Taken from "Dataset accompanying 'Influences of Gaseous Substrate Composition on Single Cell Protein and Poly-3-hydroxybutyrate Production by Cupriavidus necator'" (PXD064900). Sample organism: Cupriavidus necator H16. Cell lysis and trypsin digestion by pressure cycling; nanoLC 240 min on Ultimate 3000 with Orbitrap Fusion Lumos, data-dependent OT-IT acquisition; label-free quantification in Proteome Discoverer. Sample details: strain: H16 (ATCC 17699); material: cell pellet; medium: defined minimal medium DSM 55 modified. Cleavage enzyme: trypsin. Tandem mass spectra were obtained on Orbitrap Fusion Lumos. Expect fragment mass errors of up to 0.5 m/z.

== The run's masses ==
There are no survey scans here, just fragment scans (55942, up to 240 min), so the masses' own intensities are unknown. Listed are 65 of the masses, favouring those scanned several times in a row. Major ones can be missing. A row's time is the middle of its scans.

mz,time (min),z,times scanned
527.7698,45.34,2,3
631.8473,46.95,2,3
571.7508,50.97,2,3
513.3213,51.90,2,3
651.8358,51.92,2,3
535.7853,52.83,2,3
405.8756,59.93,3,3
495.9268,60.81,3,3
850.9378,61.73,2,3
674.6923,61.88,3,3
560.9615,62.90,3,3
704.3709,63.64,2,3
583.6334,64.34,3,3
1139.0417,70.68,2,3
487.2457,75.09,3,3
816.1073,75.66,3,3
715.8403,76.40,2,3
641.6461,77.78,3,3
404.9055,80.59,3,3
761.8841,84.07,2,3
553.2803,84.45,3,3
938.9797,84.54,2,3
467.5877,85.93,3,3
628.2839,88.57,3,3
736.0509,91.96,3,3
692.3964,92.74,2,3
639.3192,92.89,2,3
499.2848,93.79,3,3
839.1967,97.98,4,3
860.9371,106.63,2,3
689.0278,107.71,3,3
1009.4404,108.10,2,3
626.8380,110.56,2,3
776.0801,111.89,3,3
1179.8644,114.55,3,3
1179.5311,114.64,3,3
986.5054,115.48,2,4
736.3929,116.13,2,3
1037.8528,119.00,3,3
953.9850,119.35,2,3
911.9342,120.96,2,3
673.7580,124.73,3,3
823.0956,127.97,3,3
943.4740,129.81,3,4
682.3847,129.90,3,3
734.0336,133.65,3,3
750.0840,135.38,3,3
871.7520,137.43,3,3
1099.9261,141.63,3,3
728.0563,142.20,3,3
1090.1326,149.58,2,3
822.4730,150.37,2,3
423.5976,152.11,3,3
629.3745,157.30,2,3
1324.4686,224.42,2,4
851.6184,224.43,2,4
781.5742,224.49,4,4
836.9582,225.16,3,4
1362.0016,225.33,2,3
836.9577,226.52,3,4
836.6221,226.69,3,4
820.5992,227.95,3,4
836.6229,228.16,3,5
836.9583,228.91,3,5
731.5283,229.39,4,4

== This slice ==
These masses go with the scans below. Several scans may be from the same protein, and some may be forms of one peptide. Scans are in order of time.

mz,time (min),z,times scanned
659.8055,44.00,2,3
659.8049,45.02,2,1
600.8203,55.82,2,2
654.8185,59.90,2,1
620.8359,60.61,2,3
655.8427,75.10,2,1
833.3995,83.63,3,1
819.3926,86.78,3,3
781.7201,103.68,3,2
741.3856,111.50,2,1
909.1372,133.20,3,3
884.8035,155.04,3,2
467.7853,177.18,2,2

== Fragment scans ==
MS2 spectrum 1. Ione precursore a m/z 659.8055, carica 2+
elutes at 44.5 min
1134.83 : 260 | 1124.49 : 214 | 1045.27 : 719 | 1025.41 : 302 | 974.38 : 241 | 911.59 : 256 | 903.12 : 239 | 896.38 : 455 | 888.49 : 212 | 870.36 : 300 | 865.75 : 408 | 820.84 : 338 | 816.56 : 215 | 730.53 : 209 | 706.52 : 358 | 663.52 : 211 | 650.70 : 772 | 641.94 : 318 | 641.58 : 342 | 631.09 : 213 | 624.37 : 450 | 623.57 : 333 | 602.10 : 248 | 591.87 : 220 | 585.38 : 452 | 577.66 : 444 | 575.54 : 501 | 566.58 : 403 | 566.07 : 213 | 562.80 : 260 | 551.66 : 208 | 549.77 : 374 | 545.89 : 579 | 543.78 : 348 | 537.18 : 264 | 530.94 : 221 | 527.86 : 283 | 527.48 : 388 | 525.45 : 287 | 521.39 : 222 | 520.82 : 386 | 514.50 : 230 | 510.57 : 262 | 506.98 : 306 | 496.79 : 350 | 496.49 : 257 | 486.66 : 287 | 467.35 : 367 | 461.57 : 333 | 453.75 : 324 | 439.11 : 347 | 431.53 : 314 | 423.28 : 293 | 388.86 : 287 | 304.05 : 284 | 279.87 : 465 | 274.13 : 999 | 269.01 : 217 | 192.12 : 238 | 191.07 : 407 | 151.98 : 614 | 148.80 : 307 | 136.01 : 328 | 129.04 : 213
Peak assignments: 274.13 -> y2 +VR, 896.38 -> y7, 1025.41 -> y8 +E, 1124.49 -> y9 +V, 562.80 -> y9++, 423.28 -> b4, 1045.27 -> b9, 650.70 -> precursor-H2O++, 136.01 -> immonium Y
Likeliest peptide: HGVEESYQDVR
Probability: 95%
Source protein: Sensor protein (narX, Q7WX77)

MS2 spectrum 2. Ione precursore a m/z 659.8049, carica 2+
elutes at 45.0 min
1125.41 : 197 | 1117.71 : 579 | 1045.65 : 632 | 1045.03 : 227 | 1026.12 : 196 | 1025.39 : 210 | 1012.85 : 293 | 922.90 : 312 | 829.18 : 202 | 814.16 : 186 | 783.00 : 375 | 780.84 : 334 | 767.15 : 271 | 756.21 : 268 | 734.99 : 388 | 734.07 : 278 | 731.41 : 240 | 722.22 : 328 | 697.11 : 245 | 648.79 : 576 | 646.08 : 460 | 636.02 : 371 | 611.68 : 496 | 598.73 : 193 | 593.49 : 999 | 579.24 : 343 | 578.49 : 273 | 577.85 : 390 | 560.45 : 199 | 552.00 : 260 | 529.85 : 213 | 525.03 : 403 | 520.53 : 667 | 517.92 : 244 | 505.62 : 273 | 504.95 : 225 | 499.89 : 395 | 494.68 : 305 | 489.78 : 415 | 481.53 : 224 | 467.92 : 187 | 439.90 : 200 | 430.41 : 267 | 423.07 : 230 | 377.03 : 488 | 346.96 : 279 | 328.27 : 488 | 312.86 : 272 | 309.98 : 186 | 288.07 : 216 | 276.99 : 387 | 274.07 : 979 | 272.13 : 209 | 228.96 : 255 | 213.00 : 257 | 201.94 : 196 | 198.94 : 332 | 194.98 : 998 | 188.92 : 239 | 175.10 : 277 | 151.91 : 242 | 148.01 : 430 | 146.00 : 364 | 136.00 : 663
Same precursor as scan 1. Recurring here: scan 1's b4, y2 and y8.
Peak assignments: 175.10 -> y1 +R, 274.07 -> y2 +V, 767.15 -> y6, 1025.39 -> y8 +EE, 194.98 -> b2 +HG, 423.07 -> b4 +VE, 552.00 -> b5 +E, 136.00 -> immonium Y
Likeliest peptide: HGVEESYQDVR
Probability: 98%
Source protein: Sensor protein (narX, Q7WX77)

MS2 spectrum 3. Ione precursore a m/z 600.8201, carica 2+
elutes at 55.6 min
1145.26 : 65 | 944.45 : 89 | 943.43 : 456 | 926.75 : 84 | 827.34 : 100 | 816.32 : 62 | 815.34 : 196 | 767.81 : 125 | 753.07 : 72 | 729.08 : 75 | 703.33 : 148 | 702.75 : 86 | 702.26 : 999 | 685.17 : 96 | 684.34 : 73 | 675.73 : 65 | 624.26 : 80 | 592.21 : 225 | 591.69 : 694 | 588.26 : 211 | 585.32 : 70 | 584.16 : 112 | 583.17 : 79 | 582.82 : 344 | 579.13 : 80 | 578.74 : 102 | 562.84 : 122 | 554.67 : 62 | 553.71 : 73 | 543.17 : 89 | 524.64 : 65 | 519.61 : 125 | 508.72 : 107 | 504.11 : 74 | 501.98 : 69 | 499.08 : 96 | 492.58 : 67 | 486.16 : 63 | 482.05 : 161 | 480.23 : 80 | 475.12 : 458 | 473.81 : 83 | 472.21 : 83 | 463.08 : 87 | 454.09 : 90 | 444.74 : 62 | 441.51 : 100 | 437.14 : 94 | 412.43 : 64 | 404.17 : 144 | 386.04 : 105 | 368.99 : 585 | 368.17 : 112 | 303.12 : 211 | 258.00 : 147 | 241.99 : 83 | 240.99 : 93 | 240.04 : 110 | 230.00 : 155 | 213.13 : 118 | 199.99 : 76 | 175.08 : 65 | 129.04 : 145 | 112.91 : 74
Peak assignments: 175.08 -> y1 +R, 303.12 -> y3 +GA, 404.17 -> y4 +T, 475.12 -> y5 +A, 588.26 -> y6 +L, 702.26 -> y7 +N, 815.34 -> y8 +I, 943.43 -> y9 +Q, 472.21 -> y9++, 258.00 -> b2 +QE, 386.04 -> b3 +Q, 499.08 -> b4 +I, 684.34 -> y7-H2O, 240.04 -> b2-H2O, 368.17 -> b3-H2O, 368.99 -> b3-NH3, 482.05 -> b4-NH3, 230.00 -> a2, 591.69 -> precursor-H2O++, 816.32 -> y8 isotope, 944.45 -> y9 isotope
Likeliest peptide: QEQINLATGAR
Probability: 99%
Source protein: Membrane protease subunits, stomatin/prohibitin homologs (H16_A2036, Q0KA35)

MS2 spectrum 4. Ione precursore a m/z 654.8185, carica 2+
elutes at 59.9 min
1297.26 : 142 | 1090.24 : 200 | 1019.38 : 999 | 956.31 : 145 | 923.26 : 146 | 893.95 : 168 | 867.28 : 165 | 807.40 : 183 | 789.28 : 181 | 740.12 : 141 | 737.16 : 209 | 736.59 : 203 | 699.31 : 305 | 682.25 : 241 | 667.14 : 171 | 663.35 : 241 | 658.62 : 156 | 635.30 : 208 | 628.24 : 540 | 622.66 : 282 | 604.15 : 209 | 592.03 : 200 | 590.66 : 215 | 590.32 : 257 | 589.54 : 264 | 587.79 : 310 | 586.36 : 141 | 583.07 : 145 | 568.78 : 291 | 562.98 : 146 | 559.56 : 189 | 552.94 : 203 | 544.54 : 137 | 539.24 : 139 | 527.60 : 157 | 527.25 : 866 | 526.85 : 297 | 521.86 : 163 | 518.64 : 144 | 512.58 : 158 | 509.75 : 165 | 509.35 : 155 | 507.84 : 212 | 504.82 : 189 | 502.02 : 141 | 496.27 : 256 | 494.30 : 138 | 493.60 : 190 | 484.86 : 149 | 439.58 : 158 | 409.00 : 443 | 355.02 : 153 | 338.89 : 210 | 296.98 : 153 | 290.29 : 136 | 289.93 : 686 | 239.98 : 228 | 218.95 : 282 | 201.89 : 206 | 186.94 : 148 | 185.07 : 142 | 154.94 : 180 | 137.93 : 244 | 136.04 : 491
Peak assignments: 635.30 -> y5, 807.40 -> y7 +AT, 1019.38 -> y9 +PD, 1090.24 -> y10 +A, 218.95 -> b2 +AM(ox), 289.93 -> b3 +A, 502.02 -> b5 +PD, 789.28 -> y7-H2O
Likeliest peptide: AM(ox)APDATVM(ox)LTR
Probability: 90%
Source protein: Carbohydrate kinase (frcK, Q0K134)

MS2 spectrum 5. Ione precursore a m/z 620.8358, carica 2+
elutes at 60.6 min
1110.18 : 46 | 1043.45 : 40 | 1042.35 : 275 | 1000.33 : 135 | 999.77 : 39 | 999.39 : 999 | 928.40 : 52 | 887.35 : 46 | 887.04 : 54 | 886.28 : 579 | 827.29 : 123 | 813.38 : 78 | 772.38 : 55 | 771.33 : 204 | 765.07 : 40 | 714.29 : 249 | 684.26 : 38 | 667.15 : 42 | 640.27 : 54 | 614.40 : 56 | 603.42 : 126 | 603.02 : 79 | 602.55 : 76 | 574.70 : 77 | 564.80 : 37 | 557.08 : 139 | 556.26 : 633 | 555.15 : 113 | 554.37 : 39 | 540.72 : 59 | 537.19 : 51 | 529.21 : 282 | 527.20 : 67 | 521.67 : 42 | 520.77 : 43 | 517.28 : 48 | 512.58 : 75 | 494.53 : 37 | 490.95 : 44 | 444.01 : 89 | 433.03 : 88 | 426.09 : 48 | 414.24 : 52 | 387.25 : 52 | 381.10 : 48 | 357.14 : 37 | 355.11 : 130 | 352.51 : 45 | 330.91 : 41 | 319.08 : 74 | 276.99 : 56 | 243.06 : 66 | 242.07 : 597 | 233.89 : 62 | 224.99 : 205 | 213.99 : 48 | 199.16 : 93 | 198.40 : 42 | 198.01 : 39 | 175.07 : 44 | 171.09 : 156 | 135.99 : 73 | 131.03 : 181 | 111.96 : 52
Peak assignments: 175.07 -> y1 +R, 556.26 -> y6, 684.26 -> y7 +Q, 771.33 -> y8 +S, 886.28 -> y9 +D, 444.01 -> y9++, 999.39 -> y10 +I, 242.07 -> b2 +LQ, 355.11 -> b3 +I, 555.15 -> y11-H2O++, 224.99 -> b2-NH3, 213.99 -> a2, 529.21 -> a5, 557.08 -> y6 isotope, 772.38 -> y8 isotope
Likeliest peptide: LQIDSQPGAGVR
Probability: 99%
Source protein: Sensor protein (narX, Q7WX77)

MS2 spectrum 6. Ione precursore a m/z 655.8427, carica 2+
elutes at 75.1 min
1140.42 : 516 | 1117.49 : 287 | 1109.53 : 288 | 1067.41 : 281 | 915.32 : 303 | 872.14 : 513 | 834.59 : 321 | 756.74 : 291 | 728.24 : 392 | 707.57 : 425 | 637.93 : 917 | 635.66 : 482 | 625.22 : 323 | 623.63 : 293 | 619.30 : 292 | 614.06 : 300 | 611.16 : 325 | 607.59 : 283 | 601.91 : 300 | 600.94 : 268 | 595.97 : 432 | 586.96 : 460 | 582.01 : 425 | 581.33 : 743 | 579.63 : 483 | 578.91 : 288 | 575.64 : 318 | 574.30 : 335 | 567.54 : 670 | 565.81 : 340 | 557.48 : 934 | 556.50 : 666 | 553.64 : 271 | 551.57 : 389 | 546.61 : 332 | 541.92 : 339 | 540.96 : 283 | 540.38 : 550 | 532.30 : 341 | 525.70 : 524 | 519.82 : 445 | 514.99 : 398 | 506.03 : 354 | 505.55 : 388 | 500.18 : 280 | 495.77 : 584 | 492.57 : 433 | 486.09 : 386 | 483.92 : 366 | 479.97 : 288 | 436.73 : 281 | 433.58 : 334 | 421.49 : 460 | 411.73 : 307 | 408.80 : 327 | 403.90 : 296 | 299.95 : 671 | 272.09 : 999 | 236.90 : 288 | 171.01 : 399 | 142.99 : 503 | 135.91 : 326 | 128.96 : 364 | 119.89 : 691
Peak assignments: 581.33 -> y5, 728.24 -> y6 +M(ox), 1140.42 -> y10, 171.01 -> b2 +AV, 299.95 -> b3 +E, 142.99 -> a2, 272.09 -> y2 or a3
Likeliest peptide: AVELVAM(ox)PPDPR
Probability: 99%
Source protein: Ornithine cyclodeaminase (H16_A0689, Q0KDT4)

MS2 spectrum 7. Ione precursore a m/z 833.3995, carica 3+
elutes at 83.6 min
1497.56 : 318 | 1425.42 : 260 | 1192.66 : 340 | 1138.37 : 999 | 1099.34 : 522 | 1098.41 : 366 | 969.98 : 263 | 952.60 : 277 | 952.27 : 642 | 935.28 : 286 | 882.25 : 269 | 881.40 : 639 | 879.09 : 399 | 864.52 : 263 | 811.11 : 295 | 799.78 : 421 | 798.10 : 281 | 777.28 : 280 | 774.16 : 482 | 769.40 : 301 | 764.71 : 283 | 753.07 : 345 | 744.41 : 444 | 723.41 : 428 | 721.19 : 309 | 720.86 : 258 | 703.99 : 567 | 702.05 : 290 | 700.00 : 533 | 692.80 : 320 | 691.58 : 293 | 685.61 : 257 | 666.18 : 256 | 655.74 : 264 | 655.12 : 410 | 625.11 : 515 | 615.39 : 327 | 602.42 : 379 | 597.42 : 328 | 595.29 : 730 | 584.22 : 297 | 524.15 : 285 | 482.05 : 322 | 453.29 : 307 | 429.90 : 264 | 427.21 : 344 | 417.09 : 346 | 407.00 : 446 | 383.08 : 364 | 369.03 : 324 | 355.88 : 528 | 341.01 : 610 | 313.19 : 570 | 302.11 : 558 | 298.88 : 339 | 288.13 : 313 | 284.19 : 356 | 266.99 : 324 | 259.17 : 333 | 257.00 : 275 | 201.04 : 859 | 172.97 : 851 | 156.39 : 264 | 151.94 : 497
Peak assignments: none
Likeliest peptide: no reliable match

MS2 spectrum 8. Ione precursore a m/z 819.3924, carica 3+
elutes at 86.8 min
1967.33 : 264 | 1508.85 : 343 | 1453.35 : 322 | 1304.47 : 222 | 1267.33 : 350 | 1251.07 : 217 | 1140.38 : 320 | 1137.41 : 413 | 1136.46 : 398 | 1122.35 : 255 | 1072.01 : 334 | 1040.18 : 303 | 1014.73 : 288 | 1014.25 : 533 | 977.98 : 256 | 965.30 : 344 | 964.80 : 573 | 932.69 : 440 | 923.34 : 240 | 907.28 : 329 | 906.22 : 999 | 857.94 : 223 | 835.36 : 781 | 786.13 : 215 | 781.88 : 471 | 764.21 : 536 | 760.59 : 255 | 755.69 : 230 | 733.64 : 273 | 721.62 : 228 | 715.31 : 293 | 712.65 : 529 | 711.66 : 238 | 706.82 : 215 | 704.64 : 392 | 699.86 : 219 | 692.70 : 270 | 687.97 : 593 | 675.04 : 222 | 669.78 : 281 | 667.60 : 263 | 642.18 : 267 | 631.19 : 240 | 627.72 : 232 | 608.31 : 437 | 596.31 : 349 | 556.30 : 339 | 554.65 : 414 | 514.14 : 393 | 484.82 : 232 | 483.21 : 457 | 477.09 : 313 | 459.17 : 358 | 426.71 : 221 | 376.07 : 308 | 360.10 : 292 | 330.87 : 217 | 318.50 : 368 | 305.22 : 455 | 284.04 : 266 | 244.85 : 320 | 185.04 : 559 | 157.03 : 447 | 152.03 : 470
Peak assignments: 305.22 -> y3 +SAK, 376.07 -> y4 +A, 477.09 -> y5 +T, 764.21 -> y8 +DAT, 835.36 -> y9 +A, 906.22 -> y10 +A, 857.94 -> y17++, 964.80 -> y19++ +DV, 1014.25 -> y20++ +V, 1072.01 -> y21++ +D, 715.31 -> y21+++, 1136.46 -> y22++ +E, 781.88 -> y23+++ +A, 185.04 -> b2 +LA, 1304.47 -> b12, 631.19 -> y7-H2O, 157.03 -> a2, 907.28 -> y10 isotope
Likeliest peptide: LAEDVDVSRGDM(ox)FVAADATTASAK
Probability: 99%
Source protein: sulfate adenylyltransferase (cysN1, Q0K7F0)

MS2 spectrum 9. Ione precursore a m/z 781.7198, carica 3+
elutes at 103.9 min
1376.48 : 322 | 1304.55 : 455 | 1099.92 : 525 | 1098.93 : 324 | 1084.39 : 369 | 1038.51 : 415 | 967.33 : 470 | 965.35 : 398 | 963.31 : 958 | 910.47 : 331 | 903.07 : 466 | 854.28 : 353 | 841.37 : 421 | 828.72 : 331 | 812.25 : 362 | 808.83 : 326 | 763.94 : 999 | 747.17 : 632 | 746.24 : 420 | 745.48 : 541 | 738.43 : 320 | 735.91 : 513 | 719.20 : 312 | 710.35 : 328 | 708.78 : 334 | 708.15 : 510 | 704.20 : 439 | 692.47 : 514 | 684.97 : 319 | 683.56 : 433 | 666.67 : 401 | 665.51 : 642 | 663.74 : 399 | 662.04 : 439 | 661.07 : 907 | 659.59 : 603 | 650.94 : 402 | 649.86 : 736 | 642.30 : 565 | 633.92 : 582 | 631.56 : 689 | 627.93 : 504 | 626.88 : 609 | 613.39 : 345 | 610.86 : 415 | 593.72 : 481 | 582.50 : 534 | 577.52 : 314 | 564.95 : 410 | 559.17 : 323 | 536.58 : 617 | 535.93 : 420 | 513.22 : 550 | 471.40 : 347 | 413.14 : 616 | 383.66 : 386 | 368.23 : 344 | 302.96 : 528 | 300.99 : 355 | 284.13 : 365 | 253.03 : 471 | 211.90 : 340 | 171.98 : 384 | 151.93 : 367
Peak assignments: 302.96 -> y2 +FH, 513.22 -> y4 +PL, 967.33 -> y8, 1038.51 -> y9 +A, 577.52 -> y10++ +D, 747.17 -> y13++ +LPE, 965.35 -> y17++, 171.98 -> b2 +NG, 300.99 -> b3 +E, 963.31 -> b9, 1304.55 -> b12 +PED
Likeliest peptide: NGEIVHAELPEDAPTQQPLFH selected as M+1
Probability: 99%
Source protein: DUF2863 family protein (H16_A2640, Q0K8E9)

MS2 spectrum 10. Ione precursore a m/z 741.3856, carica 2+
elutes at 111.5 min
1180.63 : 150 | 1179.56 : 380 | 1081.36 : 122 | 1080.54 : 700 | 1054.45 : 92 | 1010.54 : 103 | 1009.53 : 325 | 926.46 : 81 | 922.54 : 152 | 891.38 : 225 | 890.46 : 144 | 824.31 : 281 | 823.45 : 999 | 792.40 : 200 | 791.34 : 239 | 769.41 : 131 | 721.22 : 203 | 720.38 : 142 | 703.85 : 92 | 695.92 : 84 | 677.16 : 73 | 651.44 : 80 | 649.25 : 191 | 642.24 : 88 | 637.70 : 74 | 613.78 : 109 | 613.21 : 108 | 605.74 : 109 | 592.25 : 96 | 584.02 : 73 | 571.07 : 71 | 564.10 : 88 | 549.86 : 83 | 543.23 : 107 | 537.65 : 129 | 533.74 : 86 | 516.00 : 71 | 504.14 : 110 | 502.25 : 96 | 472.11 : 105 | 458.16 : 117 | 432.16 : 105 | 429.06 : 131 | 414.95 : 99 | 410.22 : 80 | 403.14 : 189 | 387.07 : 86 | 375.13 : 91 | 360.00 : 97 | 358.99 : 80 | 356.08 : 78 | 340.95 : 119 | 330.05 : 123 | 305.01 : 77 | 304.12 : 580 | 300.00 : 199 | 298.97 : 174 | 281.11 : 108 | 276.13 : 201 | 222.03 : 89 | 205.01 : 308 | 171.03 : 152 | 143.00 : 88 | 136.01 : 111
Peak assignments: 502.25 -> y5, 649.25 -> y6 +F, 720.38 -> y7 +A, 791.34 -> y8 +A, 890.46 -> y9 +V, 171.03 -> b2 +VA, 300.00 -> b3 +E, 429.06 -> b4 +E, 592.25 -> b5 +Y, 143.00 -> a2, 564.10 -> a5, 136.01 -> immonium Y
Likeliest peptide: VAEEYVAAFGNLAK
Probability: 90%
Source protein: Membrane protease subunits, stomatin/prohibitin homologs (H16_A2036, Q0KA35)

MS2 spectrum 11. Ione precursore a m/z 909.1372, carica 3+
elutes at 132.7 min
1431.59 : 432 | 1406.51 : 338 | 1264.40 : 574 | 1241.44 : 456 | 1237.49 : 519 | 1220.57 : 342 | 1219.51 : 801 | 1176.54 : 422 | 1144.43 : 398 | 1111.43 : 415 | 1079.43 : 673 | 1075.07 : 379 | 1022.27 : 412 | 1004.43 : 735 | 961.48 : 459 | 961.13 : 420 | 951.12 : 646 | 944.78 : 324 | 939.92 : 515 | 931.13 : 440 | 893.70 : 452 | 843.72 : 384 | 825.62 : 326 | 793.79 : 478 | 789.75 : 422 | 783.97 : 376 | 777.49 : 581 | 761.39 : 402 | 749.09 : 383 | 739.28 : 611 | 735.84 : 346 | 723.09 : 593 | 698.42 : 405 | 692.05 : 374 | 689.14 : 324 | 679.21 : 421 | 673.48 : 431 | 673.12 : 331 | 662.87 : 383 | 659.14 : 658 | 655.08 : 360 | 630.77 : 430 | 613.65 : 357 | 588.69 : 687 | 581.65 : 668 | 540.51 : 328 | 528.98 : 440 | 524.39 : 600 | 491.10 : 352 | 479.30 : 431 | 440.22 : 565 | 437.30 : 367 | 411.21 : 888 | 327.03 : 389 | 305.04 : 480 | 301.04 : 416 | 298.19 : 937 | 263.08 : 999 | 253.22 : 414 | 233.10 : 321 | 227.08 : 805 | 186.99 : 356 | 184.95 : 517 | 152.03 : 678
Peak assignments: 263.08 -> y2 +FP, 298.19 -> b3 +IAL, 411.21 -> b4 +L, 524.39 -> b5 +L, 777.49 -> b7 +PR, 659.14 -> b12++, 825.62 -> b15++ +DAM(ox), 939.92 -> b18++ +AAS, 1004.43 -> b19++ +Q
Likeliest peptide: IALLLPRGEQQPDAM(ox)AASQLQNTFP
Probability: 99%
Source protein: Sensor protein (narX, Q7WX77)

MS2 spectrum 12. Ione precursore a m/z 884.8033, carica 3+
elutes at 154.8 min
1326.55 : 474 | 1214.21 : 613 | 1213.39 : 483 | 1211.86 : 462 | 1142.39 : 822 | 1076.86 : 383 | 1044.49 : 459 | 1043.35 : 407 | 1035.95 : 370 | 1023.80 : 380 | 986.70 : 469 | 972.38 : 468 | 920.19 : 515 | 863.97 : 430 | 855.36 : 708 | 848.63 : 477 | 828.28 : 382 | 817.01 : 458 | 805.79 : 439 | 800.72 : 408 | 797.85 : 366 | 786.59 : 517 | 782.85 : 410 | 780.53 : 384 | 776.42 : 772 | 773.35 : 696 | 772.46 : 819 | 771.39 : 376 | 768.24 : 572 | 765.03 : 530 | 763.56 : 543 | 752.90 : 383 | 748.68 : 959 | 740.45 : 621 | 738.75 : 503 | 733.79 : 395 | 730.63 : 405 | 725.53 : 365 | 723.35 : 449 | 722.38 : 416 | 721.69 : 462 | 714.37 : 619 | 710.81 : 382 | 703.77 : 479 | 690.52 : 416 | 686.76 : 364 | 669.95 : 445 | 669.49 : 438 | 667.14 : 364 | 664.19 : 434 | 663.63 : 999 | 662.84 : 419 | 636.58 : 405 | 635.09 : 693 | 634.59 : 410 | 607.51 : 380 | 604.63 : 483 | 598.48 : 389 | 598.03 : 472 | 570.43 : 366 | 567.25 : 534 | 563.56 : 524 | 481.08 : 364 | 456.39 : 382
Peak assignments: 772.46 -> y7, 972.38 -> y9 +EA, 1043.35 -> y10 +A, 855.36 -> b9, 663.63 -> y13++ or b14++, 1142.39 -> y11 or b12, 1213.39 -> y12 or b13, 1326.55 -> y13 or b14
Likeliest peptide: QAAINTAQGEASAILAVAEANAQAIQK
Probability: 90%
Source protein: Membrane protease subunits, stomatin/prohibitin homologs (H16_A2036, Q0KA35)

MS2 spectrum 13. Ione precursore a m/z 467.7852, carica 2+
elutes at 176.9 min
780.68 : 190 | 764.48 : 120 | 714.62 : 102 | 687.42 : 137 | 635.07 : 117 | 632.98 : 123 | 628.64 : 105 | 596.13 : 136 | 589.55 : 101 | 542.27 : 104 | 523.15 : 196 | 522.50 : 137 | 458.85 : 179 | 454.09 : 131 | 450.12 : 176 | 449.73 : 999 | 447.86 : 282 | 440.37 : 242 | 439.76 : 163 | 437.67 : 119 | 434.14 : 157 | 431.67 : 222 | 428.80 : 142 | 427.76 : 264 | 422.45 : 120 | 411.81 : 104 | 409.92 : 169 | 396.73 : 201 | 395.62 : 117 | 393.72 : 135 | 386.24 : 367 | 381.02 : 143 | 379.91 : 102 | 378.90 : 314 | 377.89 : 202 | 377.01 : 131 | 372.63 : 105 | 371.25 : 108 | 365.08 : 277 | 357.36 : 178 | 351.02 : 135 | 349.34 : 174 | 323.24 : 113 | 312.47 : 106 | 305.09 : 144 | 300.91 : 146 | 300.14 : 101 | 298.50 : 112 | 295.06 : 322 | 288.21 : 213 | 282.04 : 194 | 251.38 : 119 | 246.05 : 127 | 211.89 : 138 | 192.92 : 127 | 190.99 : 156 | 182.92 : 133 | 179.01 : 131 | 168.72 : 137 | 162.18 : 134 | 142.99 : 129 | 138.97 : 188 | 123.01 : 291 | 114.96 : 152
Peak assignments: none
Likeliest peptide: no peptide assigned

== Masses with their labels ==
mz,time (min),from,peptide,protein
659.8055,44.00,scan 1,HGVEESYQDVR,narX
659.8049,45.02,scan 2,HGVEESYQDVR,narX
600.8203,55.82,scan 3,QEQINLATGAR,"Membrane protease subunits, stomatin/prohibitin homologs (Q0KA35)"
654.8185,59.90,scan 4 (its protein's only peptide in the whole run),AM(ox)APDATVM(ox)LTR,frcK (rests on one peptide)
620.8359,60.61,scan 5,LQIDSQPGAGVR,narX
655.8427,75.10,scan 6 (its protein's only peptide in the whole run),AVELVAM(ox)PPDPR,Ornithine cyclodeaminase (Q0KDT4) (rests on one peptide)
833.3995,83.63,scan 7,unknown,-
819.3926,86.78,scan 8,LAEDVDVSRGDM(ox)FVAADATTASAK,cysN1
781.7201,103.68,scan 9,NGEIVHAELPEDAPTQQPLFH selected as M+1,DUF2863 family protein (Q0K8E9)
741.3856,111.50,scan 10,VAEEYVAAFGNLAK,"Membrane protease subunits, stomatin/prohibitin homologs (Q0KA35)"
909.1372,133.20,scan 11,IALLLPRGEQQPDAM(ox)AASQLQNTFP,narX
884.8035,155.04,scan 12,QAAINTAQGEASAILAVAEANAQAIQK,"Membrane protease subunits, stomatin/prohibitin homologs (Q0KA35)"
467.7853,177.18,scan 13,unknown,-

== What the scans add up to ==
- Scans 1, 2, 5 and 11: 3 peptides of Sensor protein (narX, Q7WX77). These scans cover residues 491-501 and 626-662 of its 662 residues.
- Scans 3, 10 and 12: 3 peptides of Membrane protease subunits, stomatin/prohibitin homologs (H16_A2036, Q0KA35). These scans cover residues 199-209, 221-247 and 265-278 of its 310 residues.